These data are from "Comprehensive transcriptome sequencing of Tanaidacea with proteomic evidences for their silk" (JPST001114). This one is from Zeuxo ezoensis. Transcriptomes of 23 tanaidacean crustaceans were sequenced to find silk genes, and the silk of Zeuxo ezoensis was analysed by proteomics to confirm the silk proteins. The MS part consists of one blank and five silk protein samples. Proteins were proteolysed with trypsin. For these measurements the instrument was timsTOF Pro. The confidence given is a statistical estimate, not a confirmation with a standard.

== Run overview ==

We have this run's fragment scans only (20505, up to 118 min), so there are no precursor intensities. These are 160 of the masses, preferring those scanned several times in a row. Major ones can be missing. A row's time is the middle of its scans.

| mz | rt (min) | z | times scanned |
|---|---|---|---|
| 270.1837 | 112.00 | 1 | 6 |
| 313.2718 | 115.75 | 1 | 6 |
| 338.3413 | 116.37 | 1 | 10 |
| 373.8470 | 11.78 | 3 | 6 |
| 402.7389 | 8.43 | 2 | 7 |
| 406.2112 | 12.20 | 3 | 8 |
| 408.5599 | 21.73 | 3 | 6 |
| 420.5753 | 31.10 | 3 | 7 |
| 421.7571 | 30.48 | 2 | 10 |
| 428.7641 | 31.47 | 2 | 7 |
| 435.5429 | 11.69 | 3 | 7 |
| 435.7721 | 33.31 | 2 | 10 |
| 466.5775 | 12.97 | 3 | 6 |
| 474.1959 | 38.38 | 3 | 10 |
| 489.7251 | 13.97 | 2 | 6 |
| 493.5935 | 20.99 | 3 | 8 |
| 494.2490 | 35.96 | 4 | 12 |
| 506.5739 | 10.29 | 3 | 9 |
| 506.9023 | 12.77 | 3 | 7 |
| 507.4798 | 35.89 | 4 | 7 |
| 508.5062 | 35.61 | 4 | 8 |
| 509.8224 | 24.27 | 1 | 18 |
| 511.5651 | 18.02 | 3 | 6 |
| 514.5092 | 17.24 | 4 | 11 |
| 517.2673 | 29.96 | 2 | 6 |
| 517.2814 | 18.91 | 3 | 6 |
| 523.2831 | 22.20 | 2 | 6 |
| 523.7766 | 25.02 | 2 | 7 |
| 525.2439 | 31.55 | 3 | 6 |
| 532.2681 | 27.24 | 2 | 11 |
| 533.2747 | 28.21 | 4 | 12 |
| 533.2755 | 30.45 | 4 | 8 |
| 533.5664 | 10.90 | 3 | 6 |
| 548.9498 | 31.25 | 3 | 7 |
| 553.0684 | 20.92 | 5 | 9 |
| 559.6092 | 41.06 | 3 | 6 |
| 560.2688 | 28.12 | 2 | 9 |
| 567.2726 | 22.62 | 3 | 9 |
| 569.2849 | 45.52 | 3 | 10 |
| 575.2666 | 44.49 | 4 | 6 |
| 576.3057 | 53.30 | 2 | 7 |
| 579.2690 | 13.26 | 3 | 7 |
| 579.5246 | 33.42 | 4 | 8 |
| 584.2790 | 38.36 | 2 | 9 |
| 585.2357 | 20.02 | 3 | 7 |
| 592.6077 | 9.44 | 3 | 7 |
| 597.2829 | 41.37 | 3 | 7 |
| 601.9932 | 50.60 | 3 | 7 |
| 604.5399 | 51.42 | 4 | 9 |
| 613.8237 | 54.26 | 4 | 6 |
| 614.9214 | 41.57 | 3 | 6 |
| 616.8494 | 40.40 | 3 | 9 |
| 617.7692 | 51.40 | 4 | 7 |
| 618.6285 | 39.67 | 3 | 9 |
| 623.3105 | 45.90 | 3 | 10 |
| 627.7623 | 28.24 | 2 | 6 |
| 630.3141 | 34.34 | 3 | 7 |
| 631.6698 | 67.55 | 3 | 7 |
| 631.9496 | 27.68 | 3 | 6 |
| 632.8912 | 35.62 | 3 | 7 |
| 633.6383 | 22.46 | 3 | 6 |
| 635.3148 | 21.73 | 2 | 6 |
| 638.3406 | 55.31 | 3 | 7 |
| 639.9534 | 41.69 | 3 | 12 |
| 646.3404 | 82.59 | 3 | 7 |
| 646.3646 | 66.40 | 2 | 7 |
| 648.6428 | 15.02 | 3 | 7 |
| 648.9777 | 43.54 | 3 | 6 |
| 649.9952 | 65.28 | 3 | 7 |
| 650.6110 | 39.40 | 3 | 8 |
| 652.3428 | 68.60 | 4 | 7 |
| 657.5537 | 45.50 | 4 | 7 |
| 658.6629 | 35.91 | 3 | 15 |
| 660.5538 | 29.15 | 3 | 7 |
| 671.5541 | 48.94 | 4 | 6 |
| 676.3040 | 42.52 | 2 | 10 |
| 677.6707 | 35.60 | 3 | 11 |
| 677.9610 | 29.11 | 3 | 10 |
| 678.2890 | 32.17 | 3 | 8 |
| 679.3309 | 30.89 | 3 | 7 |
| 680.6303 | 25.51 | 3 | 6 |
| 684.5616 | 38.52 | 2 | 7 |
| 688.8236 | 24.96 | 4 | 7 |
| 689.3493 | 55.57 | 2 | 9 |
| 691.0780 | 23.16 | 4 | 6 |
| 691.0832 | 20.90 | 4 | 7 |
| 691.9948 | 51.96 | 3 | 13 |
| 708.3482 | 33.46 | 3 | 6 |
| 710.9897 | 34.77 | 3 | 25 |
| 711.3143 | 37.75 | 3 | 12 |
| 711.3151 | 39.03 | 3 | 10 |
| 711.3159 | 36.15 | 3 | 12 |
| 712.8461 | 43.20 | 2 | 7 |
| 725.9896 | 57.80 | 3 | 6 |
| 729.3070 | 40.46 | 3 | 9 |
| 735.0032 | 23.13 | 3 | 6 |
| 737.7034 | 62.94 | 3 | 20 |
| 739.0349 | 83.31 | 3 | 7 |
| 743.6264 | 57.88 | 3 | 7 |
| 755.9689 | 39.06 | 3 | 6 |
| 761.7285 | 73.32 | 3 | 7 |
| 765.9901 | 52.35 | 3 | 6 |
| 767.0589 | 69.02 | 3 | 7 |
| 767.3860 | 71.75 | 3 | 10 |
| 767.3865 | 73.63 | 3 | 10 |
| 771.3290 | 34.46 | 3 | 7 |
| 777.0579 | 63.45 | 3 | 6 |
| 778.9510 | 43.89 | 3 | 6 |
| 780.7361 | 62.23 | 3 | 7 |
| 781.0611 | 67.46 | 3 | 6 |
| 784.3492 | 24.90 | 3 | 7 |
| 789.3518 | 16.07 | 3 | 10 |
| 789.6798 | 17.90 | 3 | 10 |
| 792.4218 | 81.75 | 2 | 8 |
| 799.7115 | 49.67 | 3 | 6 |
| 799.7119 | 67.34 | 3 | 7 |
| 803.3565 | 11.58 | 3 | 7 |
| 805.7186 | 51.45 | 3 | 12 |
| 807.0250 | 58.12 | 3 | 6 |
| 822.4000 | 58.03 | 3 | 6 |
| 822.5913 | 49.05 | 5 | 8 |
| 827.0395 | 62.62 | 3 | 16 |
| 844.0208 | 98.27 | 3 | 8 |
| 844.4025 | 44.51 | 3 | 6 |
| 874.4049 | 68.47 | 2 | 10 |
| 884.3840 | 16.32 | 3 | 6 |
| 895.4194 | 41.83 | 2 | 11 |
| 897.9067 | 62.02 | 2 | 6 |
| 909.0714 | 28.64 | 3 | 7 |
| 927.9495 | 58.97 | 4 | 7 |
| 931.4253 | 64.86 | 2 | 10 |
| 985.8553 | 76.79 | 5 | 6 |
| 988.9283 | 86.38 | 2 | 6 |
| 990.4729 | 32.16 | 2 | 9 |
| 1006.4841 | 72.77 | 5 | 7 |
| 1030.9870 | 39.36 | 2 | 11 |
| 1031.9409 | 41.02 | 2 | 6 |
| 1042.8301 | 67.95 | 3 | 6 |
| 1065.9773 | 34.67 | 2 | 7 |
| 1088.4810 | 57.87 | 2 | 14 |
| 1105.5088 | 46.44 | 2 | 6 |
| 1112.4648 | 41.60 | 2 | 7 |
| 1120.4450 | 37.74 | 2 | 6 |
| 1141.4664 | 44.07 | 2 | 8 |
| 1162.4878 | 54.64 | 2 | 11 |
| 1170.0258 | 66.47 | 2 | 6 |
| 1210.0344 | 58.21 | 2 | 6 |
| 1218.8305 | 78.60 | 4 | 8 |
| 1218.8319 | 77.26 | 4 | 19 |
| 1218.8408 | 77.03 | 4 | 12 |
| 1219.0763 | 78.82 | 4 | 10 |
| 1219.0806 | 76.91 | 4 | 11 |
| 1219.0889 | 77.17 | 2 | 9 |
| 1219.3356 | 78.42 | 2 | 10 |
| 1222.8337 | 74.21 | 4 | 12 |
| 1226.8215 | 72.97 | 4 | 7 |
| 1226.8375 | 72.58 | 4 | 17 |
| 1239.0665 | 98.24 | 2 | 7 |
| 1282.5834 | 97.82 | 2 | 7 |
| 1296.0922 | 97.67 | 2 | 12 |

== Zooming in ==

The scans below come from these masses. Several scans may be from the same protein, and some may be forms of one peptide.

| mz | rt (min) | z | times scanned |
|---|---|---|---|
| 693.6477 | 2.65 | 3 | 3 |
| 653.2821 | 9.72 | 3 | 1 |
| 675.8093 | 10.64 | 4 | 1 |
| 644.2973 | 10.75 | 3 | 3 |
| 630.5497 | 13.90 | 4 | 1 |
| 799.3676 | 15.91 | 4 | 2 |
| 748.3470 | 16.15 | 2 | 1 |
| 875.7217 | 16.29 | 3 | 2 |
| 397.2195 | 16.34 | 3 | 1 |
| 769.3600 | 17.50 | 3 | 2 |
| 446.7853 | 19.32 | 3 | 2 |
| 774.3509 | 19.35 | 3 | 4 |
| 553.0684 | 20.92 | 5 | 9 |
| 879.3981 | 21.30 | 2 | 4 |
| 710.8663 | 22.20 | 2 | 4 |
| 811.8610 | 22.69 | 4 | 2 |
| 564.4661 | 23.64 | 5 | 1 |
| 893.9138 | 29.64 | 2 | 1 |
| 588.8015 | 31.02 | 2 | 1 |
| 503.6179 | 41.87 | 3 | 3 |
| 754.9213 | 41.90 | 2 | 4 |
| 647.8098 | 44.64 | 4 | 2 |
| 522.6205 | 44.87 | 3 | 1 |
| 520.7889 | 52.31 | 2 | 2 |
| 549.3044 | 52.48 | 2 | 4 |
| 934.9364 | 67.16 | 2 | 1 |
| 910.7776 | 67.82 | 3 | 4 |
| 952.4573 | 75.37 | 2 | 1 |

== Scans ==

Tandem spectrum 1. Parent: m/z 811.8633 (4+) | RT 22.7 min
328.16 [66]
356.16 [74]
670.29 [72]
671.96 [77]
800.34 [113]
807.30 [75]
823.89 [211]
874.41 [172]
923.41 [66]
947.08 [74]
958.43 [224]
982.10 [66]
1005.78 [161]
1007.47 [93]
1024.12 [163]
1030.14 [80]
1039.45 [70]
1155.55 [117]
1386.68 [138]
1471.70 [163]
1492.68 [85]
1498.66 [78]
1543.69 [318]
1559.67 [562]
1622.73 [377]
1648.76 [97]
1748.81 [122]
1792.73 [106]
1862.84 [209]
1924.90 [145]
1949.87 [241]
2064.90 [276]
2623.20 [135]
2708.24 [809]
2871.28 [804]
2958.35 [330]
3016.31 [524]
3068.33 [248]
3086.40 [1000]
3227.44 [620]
Assignments: y17++ (823.89), y18++ +T (874.41), y19 +D (1862.84), y20 +S (1949.87), y28 (2708.24), y29 +Y (2871.28), y30 +S (2958.35), y31+++ +G (1005.78), y32 +A (3086.40), y32++ (1543.69), b33+++ (1024.12), y19-NH3++ (923.41), y32-H2O (3068.33), b5-H2O (356.16), b11-H2O (1007.47), prec++ (1622.73)
Top candidate: SAAGSYSGSRTGVNSDTSSSSGSVSSSRAYAASR - highly likely, 90%
Source protein: Fibroin 2A (A0A8K1SRZ6, Zeuxo ezoensis)

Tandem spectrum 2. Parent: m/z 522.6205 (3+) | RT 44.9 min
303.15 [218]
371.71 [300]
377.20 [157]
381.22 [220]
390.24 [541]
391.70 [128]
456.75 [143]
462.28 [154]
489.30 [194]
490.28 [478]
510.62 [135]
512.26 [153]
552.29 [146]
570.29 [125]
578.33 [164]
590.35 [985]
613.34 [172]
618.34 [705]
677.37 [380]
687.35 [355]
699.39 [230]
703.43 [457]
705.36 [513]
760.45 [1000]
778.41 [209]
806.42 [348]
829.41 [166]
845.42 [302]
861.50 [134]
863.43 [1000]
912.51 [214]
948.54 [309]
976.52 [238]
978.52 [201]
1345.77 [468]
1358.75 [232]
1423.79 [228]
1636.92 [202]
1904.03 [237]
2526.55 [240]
Assignments: y4 (390.24), y5 +V (489.30), y6 +T (590.35), y7 +I (703.43), y8 +G (760.45), y9 +T (861.50), y10 +S (948.54), y13 +RIQ (1345.77), b2 +(cam)-YR (377.20), b3 +I (490.28), b4 +Q (618.34), b5 +S (705.36), b6 +T (806.42), b7 +G (863.43), b8 +I (976.52), b5-H2O (687.35), b7-H2O (845.42), a3 (462.28)
Top candidate: (cam)-YRIQSTGITVSVGK - highly likely, 90%
Source protein: Collagen-like protein (A0A8K1SSP5, Zeuxo ezoensis)

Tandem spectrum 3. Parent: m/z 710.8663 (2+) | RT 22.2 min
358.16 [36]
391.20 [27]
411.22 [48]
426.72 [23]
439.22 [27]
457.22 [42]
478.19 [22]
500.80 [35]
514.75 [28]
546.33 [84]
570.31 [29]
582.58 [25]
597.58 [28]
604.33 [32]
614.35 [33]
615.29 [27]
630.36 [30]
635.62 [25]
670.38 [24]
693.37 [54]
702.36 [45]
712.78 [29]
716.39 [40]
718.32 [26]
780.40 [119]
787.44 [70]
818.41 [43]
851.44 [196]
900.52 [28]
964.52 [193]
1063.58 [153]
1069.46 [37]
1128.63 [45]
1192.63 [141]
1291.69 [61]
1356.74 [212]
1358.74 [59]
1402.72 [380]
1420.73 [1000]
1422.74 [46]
Assignments: nothing assigned
Top candidate: unassigned

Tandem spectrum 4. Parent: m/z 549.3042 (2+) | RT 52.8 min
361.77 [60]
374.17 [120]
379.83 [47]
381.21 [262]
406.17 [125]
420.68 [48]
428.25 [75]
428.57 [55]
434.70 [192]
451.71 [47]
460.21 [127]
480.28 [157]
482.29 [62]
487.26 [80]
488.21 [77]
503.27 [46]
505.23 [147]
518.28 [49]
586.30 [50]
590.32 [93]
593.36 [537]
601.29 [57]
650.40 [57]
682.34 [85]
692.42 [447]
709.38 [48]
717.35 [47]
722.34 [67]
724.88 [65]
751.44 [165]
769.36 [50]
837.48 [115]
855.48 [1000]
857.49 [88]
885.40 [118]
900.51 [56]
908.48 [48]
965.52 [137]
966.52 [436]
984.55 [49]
Assignments: y3 +SFK (381.21), y4 +V (480.28), y5 +L (593.36), y6 +V (692.42), y7 +Y (855.48), y7++ (428.25), b3 +(cam)-GQY (406.17), b4 +V (505.23), y7-H2O (837.48), y8-H2O (965.52), y8-NH3 (966.52), b4-NH3 (488.21), b5-NH3 (601.29)
Top candidate: (cam)-GQYVLVSFK - more likely than not, 70%
Source protein: Collagen-like protein (A0A8K1SSP5, Zeuxo ezoensis), if the peptide is right

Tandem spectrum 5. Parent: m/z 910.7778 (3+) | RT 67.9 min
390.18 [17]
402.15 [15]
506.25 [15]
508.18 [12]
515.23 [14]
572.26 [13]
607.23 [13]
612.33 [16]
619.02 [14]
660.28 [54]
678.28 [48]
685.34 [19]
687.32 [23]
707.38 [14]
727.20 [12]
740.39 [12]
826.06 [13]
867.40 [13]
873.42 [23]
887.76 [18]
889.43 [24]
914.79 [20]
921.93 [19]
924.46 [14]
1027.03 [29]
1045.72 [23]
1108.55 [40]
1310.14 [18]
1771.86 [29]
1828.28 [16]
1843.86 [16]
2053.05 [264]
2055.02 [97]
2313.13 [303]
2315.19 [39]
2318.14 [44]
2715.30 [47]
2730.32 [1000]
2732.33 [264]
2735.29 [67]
Assignments: nothing assigned
Top candidate: unassigned

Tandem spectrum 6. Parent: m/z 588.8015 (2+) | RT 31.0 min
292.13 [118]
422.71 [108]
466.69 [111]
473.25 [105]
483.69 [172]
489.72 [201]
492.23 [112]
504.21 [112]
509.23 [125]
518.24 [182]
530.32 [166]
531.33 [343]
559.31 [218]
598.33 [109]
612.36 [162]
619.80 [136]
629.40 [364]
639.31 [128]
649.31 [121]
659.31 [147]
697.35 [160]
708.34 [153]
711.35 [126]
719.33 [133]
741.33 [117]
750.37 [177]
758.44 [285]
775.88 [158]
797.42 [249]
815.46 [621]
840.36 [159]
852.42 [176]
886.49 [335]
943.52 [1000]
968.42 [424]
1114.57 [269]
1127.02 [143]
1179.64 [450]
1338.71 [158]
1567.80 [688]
Assignments: nothing assigned
Top candidate: unassigned

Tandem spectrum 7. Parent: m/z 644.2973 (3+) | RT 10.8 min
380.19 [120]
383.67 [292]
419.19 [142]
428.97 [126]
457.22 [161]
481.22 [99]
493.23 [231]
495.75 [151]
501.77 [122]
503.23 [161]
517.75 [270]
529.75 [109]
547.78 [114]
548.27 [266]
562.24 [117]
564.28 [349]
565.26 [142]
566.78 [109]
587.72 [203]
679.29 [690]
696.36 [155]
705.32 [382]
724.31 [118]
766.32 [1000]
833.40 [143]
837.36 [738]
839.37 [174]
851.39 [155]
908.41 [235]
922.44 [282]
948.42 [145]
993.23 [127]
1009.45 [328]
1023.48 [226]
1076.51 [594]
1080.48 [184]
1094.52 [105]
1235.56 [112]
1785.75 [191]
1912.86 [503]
Assignments: y6 (564.28), y7 +N(deam) (679.29), y8 +S (766.32), y8++ (383.67), y9 +A (837.36), y9++ (419.19), y10 +A (908.41), y11 +T (1009.45), y12 +A (1080.48), b5 (565.26), b8 +ASQ (851.39), b9 +A (922.44), b10 +T (1023.48), b11 +A (1094.52), b7-H2O (705.32), b8-H2O (833.40), b10-H2O++ (503.23), b11-H2O (1076.51), b13-NH3 (1235.56)
Top candidate: SRAYSASQATAASN(deam)GASSSR - highly likely, 90%
Source protein: Fibroin 2A (A0A8K1SRZ6, Zeuxo ezoensis)

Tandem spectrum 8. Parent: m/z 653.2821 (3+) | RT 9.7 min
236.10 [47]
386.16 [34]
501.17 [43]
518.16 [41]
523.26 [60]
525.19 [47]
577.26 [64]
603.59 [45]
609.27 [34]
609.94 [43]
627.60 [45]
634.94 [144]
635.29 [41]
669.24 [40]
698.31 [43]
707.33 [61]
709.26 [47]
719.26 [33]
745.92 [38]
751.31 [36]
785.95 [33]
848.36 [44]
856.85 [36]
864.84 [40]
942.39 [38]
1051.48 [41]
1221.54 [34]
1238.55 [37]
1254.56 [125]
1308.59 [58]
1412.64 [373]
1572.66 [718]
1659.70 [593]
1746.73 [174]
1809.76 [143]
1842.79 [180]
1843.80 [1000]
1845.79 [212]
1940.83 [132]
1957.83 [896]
Assignments: y4 (523.26), y10++ (577.26), y11 +T (1254.56), y13 +SA (1412.64), y14 +C(cam) (1572.66), y15 +S (1659.70), y16 +S (1746.73), y17 +P (1843.80), b5 (386.16), y12-NH3 (1308.59), y13-NH3++ (698.31), y18-NH3++ (942.39), prec (1957.83)
Top candidate: GGPSSC(cam)SATGTNRSDQYGR - highly likely, 90%
Source protein: Protease 1 (P15636, Achromobacter lyticus), a common contaminant

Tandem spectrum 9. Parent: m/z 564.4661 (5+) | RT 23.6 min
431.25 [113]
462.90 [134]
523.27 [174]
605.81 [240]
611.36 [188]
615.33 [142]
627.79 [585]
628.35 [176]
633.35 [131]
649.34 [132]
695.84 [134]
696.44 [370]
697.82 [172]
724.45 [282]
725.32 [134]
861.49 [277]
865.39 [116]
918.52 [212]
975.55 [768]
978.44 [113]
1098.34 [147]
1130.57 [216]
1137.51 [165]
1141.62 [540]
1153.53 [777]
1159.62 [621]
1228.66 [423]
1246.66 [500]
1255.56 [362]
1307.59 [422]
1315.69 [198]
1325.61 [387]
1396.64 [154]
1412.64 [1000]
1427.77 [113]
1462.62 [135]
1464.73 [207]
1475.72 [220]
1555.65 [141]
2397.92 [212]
Assignments: y4 (523.27), y6 +SD (725.32), y10 (1153.53), y11++ +T (627.79), y12 +A (1325.61), y13 +S (1412.64), b5 (611.36), b6 +L (724.45), b7 +H (861.49), b7++ (431.25), b8 +G (918.52), b9 +G (975.55), b11 +PS (1159.62), b12 +S (1246.66), y8-NH3 (978.44), y12-H2O (1307.59), y13-H2O++ (697.82), y14-NH3 (1555.65), b11-H2O (1141.62), b12-H2O (1228.66), b12-NH3++ (615.33), b14-H2O (1475.72), a6 (696.44)
Top candidate: (cam)-RVLGQLHGGPSSC(cam)SATGTNRSDQYGR - more likely than not, 75%
Source protein: Protease 1 (P15636, Achromobacter lyticus), a common contaminant, if the peptide is right

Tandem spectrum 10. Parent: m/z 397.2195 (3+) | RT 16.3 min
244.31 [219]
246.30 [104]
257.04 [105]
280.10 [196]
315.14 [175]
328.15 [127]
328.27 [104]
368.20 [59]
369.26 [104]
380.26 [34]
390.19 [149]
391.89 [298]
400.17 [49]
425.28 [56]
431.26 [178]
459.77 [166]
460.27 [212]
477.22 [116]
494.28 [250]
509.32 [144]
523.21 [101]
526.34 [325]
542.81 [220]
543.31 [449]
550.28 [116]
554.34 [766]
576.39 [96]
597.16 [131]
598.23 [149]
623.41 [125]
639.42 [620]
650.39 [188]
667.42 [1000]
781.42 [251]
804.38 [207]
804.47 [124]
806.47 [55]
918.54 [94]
Assignments: nothing assigned
Top candidate: not identified

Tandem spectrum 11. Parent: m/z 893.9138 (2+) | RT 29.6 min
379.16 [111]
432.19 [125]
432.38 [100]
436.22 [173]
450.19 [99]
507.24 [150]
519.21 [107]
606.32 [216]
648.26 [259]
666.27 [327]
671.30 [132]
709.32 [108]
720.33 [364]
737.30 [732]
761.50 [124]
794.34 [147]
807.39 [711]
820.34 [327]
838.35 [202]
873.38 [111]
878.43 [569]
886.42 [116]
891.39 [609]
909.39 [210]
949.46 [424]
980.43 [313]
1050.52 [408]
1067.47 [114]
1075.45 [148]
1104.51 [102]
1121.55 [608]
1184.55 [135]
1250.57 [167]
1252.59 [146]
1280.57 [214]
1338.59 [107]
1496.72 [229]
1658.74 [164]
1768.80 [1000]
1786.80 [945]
Assignments: y4 (436.22), y5 +A (507.24), y6 +V (606.32), y8 +SN (807.39), y9 +A (878.43), y10 +A (949.46), y11 +T (1050.52), y12 +A (1121.55), y13 +E (1250.57), y17 (1658.74), b3 +(cam)-AYS (379.16), b4 +A (450.19), b6 +SE (666.27), b7 +A (737.30), b8 +T (838.35), b9 +A (909.39), b10 +A (980.43), b11 +S (1067.47), b13 +NV (1280.57), y12-NH3 (1104.51), b4-H2O (432.19), b5-H2O (519.21), b6-H2O (648.26), b8-H2O (820.34), b9-H2O (891.39), a7 (709.32), prec (1786.80)
Top candidate: (cam)-AYSASEATAASNVASSSR - highly likely, 85%
Source protein: Fibroin 2A (A0A8K1SRZ6, Zeuxo ezoensis)

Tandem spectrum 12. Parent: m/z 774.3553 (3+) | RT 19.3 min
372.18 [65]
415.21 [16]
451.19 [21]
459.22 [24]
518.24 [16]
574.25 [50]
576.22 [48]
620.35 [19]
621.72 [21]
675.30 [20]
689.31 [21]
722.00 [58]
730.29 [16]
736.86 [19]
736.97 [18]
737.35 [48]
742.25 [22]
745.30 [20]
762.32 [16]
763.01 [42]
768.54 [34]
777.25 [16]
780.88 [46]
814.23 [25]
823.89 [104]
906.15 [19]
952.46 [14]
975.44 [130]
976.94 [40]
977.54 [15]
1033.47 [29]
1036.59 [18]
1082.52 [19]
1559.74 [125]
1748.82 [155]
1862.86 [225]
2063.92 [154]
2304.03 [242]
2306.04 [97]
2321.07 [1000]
Assignments: y15++ (736.86), y16 +S (1559.74), y17++ +S (823.89), y19 +DT (1862.86), y20++ +S (975.44), y21 +N (2063.92), b4 (372.18), b5 +S (459.22), b6 +D (574.25), b7 +T (675.30), b8 +S (762.32), b8-NH3 (745.30), prec (2321.07)
Top candidate: TGVNSDTSSSSGSVSSSRAYAASR - highly likely, 90%
Source protein: Fibroin 2A (A0A8K1SRZ6, Zeuxo ezoensis)

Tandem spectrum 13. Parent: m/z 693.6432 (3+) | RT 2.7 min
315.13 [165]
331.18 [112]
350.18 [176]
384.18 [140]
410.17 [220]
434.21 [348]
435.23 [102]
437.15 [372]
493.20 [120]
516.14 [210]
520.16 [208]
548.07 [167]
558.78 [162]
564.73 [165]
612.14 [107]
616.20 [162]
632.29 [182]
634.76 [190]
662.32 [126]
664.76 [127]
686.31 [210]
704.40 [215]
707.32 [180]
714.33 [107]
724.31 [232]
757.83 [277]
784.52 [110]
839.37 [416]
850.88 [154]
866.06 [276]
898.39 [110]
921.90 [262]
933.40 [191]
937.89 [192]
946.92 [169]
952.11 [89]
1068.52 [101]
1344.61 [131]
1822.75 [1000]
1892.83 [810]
Assignments: y7 (724.31), y9 +SS (898.39), y15++ (714.33), y16++ +S (757.83), y17++ +Y (839.37), y20 +AGS (1892.83), y20++ (946.92), y3-H2O (331.18)
Top candidate: SVAGSYSGSRTGASSNSSSSSR - highly likely, 90%
Source protein: Fibroin 2A (A0A8K1SRZ6, Zeuxo ezoensis)

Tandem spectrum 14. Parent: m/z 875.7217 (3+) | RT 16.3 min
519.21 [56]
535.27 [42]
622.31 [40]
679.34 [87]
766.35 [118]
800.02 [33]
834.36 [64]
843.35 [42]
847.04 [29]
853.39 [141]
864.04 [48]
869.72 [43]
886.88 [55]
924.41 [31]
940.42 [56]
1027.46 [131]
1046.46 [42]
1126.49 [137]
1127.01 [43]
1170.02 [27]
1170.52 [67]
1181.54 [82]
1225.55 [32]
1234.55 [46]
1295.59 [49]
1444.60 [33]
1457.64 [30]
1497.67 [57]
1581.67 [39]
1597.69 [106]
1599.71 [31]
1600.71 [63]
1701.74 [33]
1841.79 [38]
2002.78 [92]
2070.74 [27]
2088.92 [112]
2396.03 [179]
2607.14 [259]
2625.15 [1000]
Assignments: y5 (535.27), y6 +S (622.31), y7 +G (679.34), y8 +S (766.35), y9 +S (853.39), y10 +S (940.42), y11 +S (1027.46), y15 (1444.60), y17 +GV (1600.71), y18 +T (1701.74), y22 (2088.92), y23++ +Y (1126.49), y24++ +S (1170.02), y25 +G (2396.03), b10 (924.41), b13 +TGV (1181.54), b14 +N (1295.59), b16 +SD (1497.67), b18++ +TS (843.35), b19++ +S (886.88), y13-H2O (1225.55), b6-H2O (519.21), b17-NH3 (1581.67), b18-H2O++ (834.36), b20-H2O (1841.79), prec-H2O+++ (869.72), prec (2625.15), y24++ isotope (1170.52)
Top candidate: SAAGSYSGSRTGVNSDTSSSSGSVSSSR - almost certain, 99%
Source protein: Fibroin 2A (A0A8K1SRZ6, Zeuxo ezoensis)

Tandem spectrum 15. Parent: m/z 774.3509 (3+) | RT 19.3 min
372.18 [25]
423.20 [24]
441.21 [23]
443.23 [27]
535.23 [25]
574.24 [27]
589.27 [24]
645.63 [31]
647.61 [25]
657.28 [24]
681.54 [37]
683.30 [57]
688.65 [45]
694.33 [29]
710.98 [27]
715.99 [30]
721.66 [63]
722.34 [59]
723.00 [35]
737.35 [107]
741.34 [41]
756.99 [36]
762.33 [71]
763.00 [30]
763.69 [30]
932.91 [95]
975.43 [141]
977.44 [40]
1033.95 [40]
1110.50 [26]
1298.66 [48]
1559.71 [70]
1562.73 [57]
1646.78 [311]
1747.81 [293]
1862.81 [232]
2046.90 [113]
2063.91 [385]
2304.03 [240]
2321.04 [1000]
Same precursor as scan 12 and at about the same time. Shared peaks include scan 12's b4, b6, b8, y16, y20++ and y21.
Assignments: y13 (1298.66), y16 +SSS (1559.71), y17 +S (1646.78), y18 +T (1747.81), y19 +D (1862.81), y20++ +S (975.43), y21 +N (2063.91), y22+++ +V (721.66), y23++ +G (1110.50), b4 (372.18), b6 +SD (574.24), b8 +TS (762.33), y21-NH3 (2046.90), b5-H2O (441.21), b7-H2O (657.28), prec (2321.04)
Top candidate: TGVNSDTSSSSGSVSSSRAYAASR - highly likely, 90%
Source protein: Fibroin 2A (A0A8K1SRZ6, Zeuxo ezoensis)

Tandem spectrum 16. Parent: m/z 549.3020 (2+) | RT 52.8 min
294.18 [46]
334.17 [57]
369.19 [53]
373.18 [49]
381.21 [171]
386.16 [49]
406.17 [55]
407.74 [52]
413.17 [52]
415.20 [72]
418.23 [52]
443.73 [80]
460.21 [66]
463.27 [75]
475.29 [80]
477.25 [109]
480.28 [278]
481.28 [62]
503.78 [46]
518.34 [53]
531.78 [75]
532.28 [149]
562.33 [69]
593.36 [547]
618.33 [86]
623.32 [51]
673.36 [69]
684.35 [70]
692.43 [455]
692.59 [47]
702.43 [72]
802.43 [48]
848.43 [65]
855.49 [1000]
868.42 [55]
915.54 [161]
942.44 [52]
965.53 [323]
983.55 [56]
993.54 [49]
Assignments: y2 +FK (294.18), y3 +S (381.21), y4 +V (480.28), y5 +L (593.36), y6 +V (692.43), y7 +Y (855.49), y8 +Q (983.55), b3 +(cam)-GQY (406.17), b5 +VL (618.33), y8-H2O (965.53), internal YVLV (475.29)
Top candidate: (cam)-GQYVLVSFK - highly likely, 85%
Source protein: Collagen-like protein (A0A8K1SSP5, Zeuxo ezoensis)

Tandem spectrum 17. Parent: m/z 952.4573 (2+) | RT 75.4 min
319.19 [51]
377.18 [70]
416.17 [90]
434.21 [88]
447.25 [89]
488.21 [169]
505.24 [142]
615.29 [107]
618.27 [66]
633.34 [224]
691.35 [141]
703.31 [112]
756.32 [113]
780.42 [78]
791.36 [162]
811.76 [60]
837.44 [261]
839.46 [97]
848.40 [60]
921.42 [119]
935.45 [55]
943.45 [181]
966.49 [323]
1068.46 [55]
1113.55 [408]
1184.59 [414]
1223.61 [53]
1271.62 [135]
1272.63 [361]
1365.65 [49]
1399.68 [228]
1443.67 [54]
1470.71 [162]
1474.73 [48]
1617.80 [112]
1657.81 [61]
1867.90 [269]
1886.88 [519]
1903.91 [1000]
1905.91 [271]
Assignments: nothing assigned
Top candidate: unidentified

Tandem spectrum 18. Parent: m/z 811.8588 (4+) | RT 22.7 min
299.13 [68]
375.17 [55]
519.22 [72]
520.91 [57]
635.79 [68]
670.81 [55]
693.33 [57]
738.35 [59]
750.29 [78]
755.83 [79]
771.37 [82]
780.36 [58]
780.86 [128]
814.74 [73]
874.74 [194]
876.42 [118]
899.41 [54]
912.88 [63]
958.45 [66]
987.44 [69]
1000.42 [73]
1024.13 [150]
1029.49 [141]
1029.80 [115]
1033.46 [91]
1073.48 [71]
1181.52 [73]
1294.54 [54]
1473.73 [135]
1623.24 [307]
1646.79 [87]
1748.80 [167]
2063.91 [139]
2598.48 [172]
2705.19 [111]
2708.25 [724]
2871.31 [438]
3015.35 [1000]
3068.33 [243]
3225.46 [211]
Same precursor as scan 1 and at about the same time. Shared peaks include that scan's b33+++, y28 and y29.
Assignments: y14++ (693.33), y16++ +SS (780.36), y17 +S (1646.79), y21 (2063.91), y28 (2708.25), y29 +Y (2871.31), y31 +GS (3015.35), y32+++ +A (1029.49), b33+++ (1024.13), y16-H2O++ (771.37), y22-NH3++ (1073.48), y32-H2O (3068.33), b6-H2O (519.22), b9-H2O (750.29)
Top candidate: SAAGSYSGSRTGVNSDTSSSSGSVSSSRAYAASR - highly likely, 90%
Source protein: Fibroin 2A (A0A8K1SRZ6, Zeuxo ezoensis)

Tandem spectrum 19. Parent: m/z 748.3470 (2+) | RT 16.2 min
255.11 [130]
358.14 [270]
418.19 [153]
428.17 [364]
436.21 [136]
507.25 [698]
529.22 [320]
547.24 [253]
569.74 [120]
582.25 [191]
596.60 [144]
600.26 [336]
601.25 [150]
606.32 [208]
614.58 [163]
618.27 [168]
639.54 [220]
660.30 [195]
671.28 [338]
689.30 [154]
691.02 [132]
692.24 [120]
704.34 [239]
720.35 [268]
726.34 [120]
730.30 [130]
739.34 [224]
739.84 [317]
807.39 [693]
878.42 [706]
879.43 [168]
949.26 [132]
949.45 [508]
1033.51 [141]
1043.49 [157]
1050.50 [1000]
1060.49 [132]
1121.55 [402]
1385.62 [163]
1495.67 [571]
Against scan 11, this peptide measures about 291.13 Da lighter. The peaks in common include that scan's y4, y5, y6, y8, y9, y10, y11 and y12. Shifted by that mass: that scan's b10 to 689.30 (b8 here).
Assignments: y4 (436.21), y5 +A (507.25), y6 +V (606.32), y8 +SN (807.39), y9 +A (878.42), y10 +A (949.45), y11 +T (1050.50), y12 +A (1121.55), b6 (547.24), b7 +A (618.27), b8 +A (689.30), b12 (1060.49), y11-NH3 (1033.51), y14-H2O++ (660.30), b5-H2O (428.17), b6-H2O (529.22), b7-H2O (600.26), prec-H2O++ (739.34), prec-NH3++ (739.84)
Top candidate: SASEATAASNVASSSR - almost certain, 99%
Source protein: Fibroin 2A (A0A8K1SRZ6, Zeuxo ezoensis)

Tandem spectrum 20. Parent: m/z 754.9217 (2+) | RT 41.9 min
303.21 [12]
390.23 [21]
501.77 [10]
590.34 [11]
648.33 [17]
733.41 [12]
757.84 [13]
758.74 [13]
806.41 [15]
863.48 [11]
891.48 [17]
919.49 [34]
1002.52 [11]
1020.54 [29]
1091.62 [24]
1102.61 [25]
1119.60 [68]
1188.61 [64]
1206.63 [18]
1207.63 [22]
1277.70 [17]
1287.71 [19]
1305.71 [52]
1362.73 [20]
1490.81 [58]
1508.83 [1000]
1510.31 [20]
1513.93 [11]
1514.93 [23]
Relative to scan 2, the neutral mass is about 57.01 Da lighter. The peaks in common include that scan's y4 and y6. Moved by the same mass: that scan's b7 to 806.41, b8 to 919.49.
Assignments: y4 (390.23), y6 +TV (590.34), b5 (648.33), b7 +TG (806.41), b8 +I (919.49), b9 +T (1020.54), b10 +V (1119.60), b11 +S (1206.63), b12 +V (1305.71), b13 +G (1362.73), b9-H2O (1002.52), b9-H2O++ (501.77), b10-NH3 (1102.61), b11-H2O (1188.61), b12-H2O (1287.71), a10 (1091.62), a12 (1277.70), prec (1508.83), b11 isotope (1207.63)
Top candidate: YRIQSTGITVSVGK - almost certain, 99%
Source protein: Collagen-like protein (A0A8K1SSP5, Zeuxo ezoensis)

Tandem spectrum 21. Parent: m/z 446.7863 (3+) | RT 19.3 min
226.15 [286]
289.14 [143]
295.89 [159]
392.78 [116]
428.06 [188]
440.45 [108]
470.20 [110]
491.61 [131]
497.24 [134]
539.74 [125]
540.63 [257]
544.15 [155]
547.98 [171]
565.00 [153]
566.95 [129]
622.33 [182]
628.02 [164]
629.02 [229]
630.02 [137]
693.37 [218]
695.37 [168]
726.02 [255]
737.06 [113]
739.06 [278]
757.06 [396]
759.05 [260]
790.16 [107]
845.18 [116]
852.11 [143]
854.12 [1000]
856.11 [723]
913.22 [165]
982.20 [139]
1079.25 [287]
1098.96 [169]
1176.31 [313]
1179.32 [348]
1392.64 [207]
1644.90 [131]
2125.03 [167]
Assignments: nothing assigned
Top candidate: none found

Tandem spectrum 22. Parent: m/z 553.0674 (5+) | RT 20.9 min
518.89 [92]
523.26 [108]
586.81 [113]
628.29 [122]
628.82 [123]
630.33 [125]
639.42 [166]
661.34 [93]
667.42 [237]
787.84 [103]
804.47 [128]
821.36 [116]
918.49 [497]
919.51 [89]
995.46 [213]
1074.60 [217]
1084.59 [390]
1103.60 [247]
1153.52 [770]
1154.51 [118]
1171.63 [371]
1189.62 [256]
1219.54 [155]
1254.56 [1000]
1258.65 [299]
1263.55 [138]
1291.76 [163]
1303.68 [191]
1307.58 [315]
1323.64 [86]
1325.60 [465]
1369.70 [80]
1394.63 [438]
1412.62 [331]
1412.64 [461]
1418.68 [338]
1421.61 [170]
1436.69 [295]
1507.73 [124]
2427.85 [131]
Relative to scan 8, this peptide measures about 803.48 Da heavier. Shared peaks include that scan's y4, y11 and y13. Shifted by that mass: that scan's b5 to 1189.62 (b12 here).
Assignments: y4 (523.26), y8 (995.46), y10 +GT (1153.52), y11 +T (1254.56), y12 +A (1325.60), y13 +S (1412.64), b6 (667.42), b7 +H (804.47), b12 (1189.62), b14 +C(cam)S (1436.69), b15 +A (1507.73), y13-H2O (1394.63), b11-H2O (1084.59), b14-H2O (1418.68), a6 (639.42)
Top candidate: RVLGQLHGGPSSC(cam)SATGTNRSDQYGR - highly likely, 90%
Source protein: Protease 1 (P15636, Achromobacter lyticus), a common contaminant

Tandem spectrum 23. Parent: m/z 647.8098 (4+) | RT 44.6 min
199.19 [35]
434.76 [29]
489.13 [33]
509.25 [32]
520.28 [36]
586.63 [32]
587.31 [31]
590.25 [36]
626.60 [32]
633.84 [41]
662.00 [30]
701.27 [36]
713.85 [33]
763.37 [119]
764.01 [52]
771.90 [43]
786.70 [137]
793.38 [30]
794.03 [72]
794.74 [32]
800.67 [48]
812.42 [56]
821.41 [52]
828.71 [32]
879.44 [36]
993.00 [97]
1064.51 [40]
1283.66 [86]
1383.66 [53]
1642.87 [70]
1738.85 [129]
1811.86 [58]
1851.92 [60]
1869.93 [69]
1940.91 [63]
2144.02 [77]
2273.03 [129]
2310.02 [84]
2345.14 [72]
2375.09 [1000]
Assignments: y11 (1283.66), y13++ +VC(cam) (771.90), y14++ +V (821.41), y16 +ID (1869.93), y17+++ +N (662.00), y18 +C(cam) (2144.02), y20+++ +GS (763.37), y21 +S (2375.09), y7-NH3++ (434.76), y9-H2O++ (520.28), y11-NH3++ (633.84), y12-NH3++ (713.85), y14-H2O++ (812.42), y15-H2O (1738.85), y16-H2O (1851.92), b7-H2O (701.27)
Top candidate: (cam)-GVSGSC(cam)NIDVVC(cam)PEGDGRRDIIR - less likely, 35%
Source protein: Protease 1 (P15636, Achromobacter lyticus), a common contaminant, if the peptide is right

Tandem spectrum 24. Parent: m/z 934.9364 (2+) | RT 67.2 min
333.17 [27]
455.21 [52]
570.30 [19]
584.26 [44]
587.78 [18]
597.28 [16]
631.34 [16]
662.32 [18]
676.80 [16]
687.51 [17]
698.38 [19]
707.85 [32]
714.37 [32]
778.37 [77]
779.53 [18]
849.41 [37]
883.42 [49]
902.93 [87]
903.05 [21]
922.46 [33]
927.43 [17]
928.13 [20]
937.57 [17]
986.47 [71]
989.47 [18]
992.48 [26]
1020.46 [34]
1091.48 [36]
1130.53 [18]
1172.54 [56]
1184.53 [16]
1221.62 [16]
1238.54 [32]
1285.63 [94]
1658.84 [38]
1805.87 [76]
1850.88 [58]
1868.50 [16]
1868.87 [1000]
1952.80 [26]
Assignments: nothing assigned
Top candidate: unknown

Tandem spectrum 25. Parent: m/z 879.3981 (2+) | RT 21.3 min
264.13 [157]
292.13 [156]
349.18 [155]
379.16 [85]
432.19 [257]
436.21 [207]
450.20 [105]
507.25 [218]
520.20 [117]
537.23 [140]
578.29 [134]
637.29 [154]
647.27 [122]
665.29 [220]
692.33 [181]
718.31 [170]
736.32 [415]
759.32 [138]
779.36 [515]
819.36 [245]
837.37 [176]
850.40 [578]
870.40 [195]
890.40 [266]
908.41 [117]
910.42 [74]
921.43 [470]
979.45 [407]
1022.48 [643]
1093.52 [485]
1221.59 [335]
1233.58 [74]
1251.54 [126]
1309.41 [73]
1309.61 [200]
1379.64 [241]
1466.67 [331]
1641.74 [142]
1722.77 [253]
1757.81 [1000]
Assignments: y5 (507.25), y8 +AGG (692.33), y11 +SSR (1022.48), b13 (1251.54), prec-H2O++ (870.40)
Top candidate: SC(cam)SSRASSSRAGGSSSAR - about even, 60%

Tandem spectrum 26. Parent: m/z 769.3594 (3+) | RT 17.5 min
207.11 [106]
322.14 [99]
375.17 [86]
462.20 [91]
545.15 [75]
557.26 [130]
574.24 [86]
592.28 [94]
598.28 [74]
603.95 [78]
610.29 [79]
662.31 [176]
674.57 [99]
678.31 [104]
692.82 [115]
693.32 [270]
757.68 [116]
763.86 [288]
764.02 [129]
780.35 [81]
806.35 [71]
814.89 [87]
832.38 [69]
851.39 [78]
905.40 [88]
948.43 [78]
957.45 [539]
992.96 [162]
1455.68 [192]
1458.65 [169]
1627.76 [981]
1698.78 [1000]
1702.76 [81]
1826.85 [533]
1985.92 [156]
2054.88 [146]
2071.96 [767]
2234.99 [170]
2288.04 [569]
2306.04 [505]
Assignments: y12++ (592.28), y14++ +SN (692.82), y15 +A (1455.68), y16++ +A (763.86), y17 +T (1627.76), y18 +A (1698.78), y19 +Q (1826.85), y20++ +S (957.45), y21++ +A (992.96), y21+++ (662.31), y22 +S (2071.96), b3 +AYS (322.14), b8 (780.35), b9 +A (851.39), y20-H2O++ (948.43), b4-H2O (375.17), b5-H2O (462.20), b10-NH3 (905.40), a2 (207.11)
Top candidate: AYSASQATAASNAASSSRSTSSSR - highly likely, 90%
Source protein: Fibroin 2A (A0A8K1SRZ6, Zeuxo ezoensis)

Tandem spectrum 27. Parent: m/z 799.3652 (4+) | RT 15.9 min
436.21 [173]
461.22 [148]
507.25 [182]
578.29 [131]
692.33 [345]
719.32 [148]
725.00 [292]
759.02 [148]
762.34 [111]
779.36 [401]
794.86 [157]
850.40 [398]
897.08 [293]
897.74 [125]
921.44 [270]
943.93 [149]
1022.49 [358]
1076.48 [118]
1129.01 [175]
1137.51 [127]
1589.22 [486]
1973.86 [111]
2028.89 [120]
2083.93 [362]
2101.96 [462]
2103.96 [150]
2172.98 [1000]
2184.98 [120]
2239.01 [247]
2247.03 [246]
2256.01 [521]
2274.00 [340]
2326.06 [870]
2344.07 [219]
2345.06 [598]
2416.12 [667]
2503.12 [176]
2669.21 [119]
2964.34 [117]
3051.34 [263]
Assignments: y4 (436.21), y5 +A (507.25), y6 +A (578.29), y7 +N (692.33), y8 +S (779.36), y9 +A (850.40), y10 +A (921.44), y10++ (461.22), y11 +T (1022.49), b13 (1137.51), b20++ (943.93), b21 +S (1973.86), b22 +Q (2101.96), b23 +A (2172.98), b23+++ (725.00), b24 +T (2274.00), b25 +A (2345.06), b26 +A (2416.12), b27 +S (2503.12), y8-NH3 (762.34), y12-NH3 (1076.48), b22-H2O (2083.93), b24-H2O (2256.01), b24-NH3++ (1129.01), prec-H2O++++ (794.86)
Top candidate: AASTSGASSSSRSNSRAYSASQATAASNAASSSR - highly likely, 90%
Source protein: Fibroin 2A (A0A8K1SRZ6, Zeuxo ezoensis)

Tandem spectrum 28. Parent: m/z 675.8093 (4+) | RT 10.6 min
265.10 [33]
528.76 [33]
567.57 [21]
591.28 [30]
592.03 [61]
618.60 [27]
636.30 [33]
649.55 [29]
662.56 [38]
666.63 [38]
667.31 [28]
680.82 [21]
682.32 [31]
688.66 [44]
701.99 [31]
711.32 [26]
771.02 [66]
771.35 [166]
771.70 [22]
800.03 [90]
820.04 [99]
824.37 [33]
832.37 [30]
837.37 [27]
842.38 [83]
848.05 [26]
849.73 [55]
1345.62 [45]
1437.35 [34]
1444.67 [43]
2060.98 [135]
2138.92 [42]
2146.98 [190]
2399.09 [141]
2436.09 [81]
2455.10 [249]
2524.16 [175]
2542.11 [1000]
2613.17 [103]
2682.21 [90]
Assignments: y14 (1444.67), y21 (2060.98), y23+++ +YS (771.02), y24+++ +S (800.03), y25 +G (2455.10), y26 +S (2542.11), y26+++ (848.05), y27 +A (2613.17), y23+++ isotope (771.35)
Top candidate: SASGSYSGSRTGASSNTSSSSRAYAASR - less likely, 30%
Source protein: Fibroin 2A (A0A8K1SRZ6, Zeuxo ezoensis), if the peptide is right

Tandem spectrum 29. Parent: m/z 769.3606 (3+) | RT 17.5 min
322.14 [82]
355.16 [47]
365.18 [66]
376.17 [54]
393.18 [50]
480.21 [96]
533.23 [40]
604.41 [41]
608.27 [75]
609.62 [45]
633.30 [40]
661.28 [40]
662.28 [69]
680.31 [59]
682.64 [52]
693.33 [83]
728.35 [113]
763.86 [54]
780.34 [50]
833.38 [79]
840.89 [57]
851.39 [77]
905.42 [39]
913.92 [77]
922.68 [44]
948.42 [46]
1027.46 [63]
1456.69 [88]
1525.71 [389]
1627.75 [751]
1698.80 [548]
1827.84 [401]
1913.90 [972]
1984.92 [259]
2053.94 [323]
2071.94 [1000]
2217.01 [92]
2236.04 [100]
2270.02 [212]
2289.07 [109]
The same precursor as scan 26 and at about the same time. Recurring here: that scan's b3, b8, b9, y16++, y17, y18 and y22.
Assignments: y15++ (728.35), y16++ +A (763.86), y17 +T (1627.75), y18 +A (1698.80), y19++ +Q (913.92), y20 +S (1913.90), y21 +A (1984.92), y22 +S (2071.94), b3 +AYS (322.14), b4 +A (393.18), b5 +S (480.21), b6 +Q (608.27), b8 +AT (780.34), b9 +A (851.39), y18-H2O++ (840.89), y19-NH3++ (905.42), y22-H2O (2053.94), y22-H2O++ (1027.46), y23-H2O (2217.01), b7-NH3 (662.28), b9-H2O (833.38), a4 (365.18)
Top candidate: AYSASQATAASNAASSSRSTSSSR - highly likely, 90%
Source protein: Fibroin 2A (A0A8K1SRZ6, Zeuxo ezoensis)

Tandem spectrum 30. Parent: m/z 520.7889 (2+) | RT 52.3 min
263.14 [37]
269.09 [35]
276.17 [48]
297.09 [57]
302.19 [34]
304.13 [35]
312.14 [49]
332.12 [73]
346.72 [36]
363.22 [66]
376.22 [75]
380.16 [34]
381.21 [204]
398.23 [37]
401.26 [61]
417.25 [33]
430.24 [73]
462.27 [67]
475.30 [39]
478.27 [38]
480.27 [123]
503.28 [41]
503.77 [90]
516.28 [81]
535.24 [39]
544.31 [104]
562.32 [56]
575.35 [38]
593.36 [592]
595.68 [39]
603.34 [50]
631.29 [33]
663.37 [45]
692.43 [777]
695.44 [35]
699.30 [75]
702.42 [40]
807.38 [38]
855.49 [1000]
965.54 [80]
Relative to scan 16, the neutral mass is about 57.03 Da lighter. Shared peaks include that scan's y3, y4, y5, y6 and y7.
Assignments: y3 +SFK (381.21), y4 +V (480.27), y5 +L (593.36), y6 +V (692.43), y6++ (346.72), y7 +Y (855.49), y2-H2O (276.17), y4-H2O (462.27), y5-H2O (575.35), y8-H2O (965.54), b3-NH3 (332.12), internal YV (263.14), internal YVL (376.22)
Top candidate: GQYVLVSFK - almost certain, 99%
Source protein: Collagen-like protein (A0A8K1SSP5, Zeuxo ezoensis)

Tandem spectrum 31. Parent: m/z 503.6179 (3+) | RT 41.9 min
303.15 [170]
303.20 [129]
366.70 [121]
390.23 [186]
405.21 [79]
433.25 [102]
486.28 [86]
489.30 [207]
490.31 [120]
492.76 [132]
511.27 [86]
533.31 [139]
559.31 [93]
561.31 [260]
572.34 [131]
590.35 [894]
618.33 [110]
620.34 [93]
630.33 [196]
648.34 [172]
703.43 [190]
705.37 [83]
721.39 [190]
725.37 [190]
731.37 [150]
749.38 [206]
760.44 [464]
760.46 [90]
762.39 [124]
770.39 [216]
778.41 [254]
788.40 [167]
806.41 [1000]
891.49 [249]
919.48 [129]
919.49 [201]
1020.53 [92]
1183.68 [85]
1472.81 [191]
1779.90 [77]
Same neutral mass as scan 20, at another charge and at about the same time. Shared peaks include scan 20's b5, b7, b8, b9, y4 and y6.
Assignments: y3 +VGK (303.20), y4 +S (390.23), y5 +V (489.30), y6 +T (590.35), y7 +I (703.43), y8 +G (760.46), b3 +YRI (433.25), b4 +Q (561.31), b5 +S (648.34), b6 +T (749.38), b7 +G (806.41), b8 +I (919.49), b9 +T (1020.53), y6-H2O (572.34), b2-NH3 (303.15), b5-H2O (630.33), b6-H2O (731.37), b7-H2O (788.40), a4 (533.31), a5 (620.34), a6 (721.39), a7 (778.41), a8 (891.49)
Top candidate: YRIQSTGITVSVGK - almost certain, 99%
Source protein: Collagen-like protein (A0A8K1SSP5, Zeuxo ezoensis)

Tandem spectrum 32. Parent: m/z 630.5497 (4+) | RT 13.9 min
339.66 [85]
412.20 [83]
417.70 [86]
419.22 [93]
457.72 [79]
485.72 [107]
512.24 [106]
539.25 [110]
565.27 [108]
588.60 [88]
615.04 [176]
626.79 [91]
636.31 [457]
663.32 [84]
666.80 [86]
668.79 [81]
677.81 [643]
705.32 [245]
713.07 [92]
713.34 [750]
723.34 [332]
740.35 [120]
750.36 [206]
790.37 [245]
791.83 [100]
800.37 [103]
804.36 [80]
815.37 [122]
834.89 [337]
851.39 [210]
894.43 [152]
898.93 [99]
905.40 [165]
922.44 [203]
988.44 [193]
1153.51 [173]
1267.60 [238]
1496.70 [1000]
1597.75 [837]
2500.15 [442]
Assignments: y8++ (419.22), y13 (1267.60), y14++ +S (677.81), y15++ +A (713.34), y16 +A (1496.70), y17 +T (1597.75), y18++ +A (834.89), y19++ +Q (898.93), b5 (565.27), b6 +A (636.31), b7 +S (723.34), b8 +Q (851.39), b9 +A (922.44), b10++ +T (512.24), b13++ +AAS (626.79), b22+++ (705.32), y16-NH3++ (740.35), y17-H2O++ (790.37), b8-NH3++ (417.70), b9-NH3 (905.40), b11-NH3++ (539.25)
Top candidate: SRAYSASQATAASNAASSSRSTSGSR - highly likely, 90%
Source protein: Fibroin 2A (A0A8K1SRZ6, Zeuxo ezoensis)

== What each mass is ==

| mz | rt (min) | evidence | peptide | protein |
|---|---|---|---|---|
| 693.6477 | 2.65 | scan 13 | SVAGSYSGSRTGASSNSSSSSR | Fibroin 2A (A0A8K1SRZ6) |
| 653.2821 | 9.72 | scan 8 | GGPSSC(cam)SATGTNRSDQYGR | Protease 1 (P15636) of Achromobacter lyticus, a contaminant |
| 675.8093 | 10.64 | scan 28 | SASGSYSGSRTGASSNTSSSSRAYAASR (only a guess) | Fibroin 2A (A0A8K1SRZ6), if the peptide is right |
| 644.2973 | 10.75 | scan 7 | SRAYSASQATAASN(deam)GASSSR | Fibroin 2A (A0A8K1SRZ6) |
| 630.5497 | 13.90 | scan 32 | SRAYSASQATAASNAASSSRSTSGSR | Fibroin 2A (A0A8K1SRZ6) |
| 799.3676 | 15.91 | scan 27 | AASTSGASSSSRSNSRAYSASQATAASNAASSSR | Fibroin 2A (A0A8K1SRZ6) |
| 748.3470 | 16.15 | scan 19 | SASEATAASNVASSSR | Fibroin 2A (A0A8K1SRZ6) |
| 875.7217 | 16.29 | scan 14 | SAAGSYSGSRTGVNSDTSSSSGSVSSSR | Fibroin 2A (A0A8K1SRZ6) |
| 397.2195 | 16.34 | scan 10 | not assigned | - |
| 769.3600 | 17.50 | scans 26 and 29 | AYSASQATAASNAASSSRSTSSSR | Fibroin 2A (A0A8K1SRZ6) |
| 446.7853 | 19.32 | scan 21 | not assigned | - |
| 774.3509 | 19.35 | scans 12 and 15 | TGVNSDTSSSSGSVSSSRAYAASR | Fibroin 2A (A0A8K1SRZ6) |
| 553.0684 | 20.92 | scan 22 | RVLGQLHGGPSSC(cam)SATGTNRSDQYGR | Protease 1 (P15636) of Achromobacter lyticus, a contaminant |
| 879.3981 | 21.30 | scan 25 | SC(cam)SSRASSSRAGGSSSAR (uncertain) | - |
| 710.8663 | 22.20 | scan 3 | not assigned | - |
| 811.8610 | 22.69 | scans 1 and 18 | SAAGSYSGSRTGVNSDTSSSSGSVSSSRAYAASR | Fibroin 2A (A0A8K1SRZ6) |
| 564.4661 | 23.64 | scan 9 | (cam)-RVLGQLHGGPSSC(cam)SATGTNRSDQYGR (uncertain) | Protease 1 (P15636) of Achromobacter lyticus, a contaminant, if the peptide is right |
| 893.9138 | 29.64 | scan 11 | (cam)-AYSASEATAASNVASSSR | Fibroin 2A (A0A8K1SRZ6) |
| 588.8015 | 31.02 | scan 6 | not assigned | - |
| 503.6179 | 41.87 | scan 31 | YRIQSTGITVSVGK | Collagen-like protein (A0A8K1SSP5) |
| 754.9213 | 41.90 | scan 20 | YRIQSTGITVSVGK | Collagen-like protein (A0A8K1SSP5) |
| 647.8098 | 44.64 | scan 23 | (cam)-GVSGSC(cam)NIDVVC(cam)PEGDGRRDIIR (only a guess) | Protease 1 (P15636) of Achromobacter lyticus, a contaminant, if the peptide is right |
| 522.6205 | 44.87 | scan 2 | (cam)-YRIQSTGITVSVGK | Collagen-like protein (A0A8K1SSP5) |
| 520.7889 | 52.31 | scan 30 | GQYVLVSFK | Collagen-like protein (A0A8K1SSP5) |
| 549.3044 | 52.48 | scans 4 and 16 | (cam)-GQYVLVSFK | Collagen-like protein (A0A8K1SSP5) |
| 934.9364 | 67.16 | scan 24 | not assigned | - |
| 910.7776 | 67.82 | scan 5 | not assigned | - |
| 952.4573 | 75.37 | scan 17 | not assigned | - |

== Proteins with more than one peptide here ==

- Scans 1, 7, 11, 12, 13, 14, 15, 18, 19, 26, 27, 29 and 32: 10 peptides of Fibroin 2A (A0A8K1SRZ6, Zeuxo ezoensis). These scans cover residues 1058-1075, 1090-1111, 1132-1151, 1284-1309, 1574-1613 and 1622-1655 of its 1909 residues. Scan 28 may belong here too.
- Scans 2, 16, 20, 30 and 31: 2 peptides of Collagen-like protein (A0A8K1SSP5, Zeuxo ezoensis). These scans cover residues 59-81 of its 1041 residues. Scan 4 may belong here too.
- Scans 8 and 22: 2 peptides of Protease 1 (P15636, Achromobacter lyticus), a common contaminant. These scans cover residues 409-434 of its 653 residues. Scans 9 and 23 may belong here too.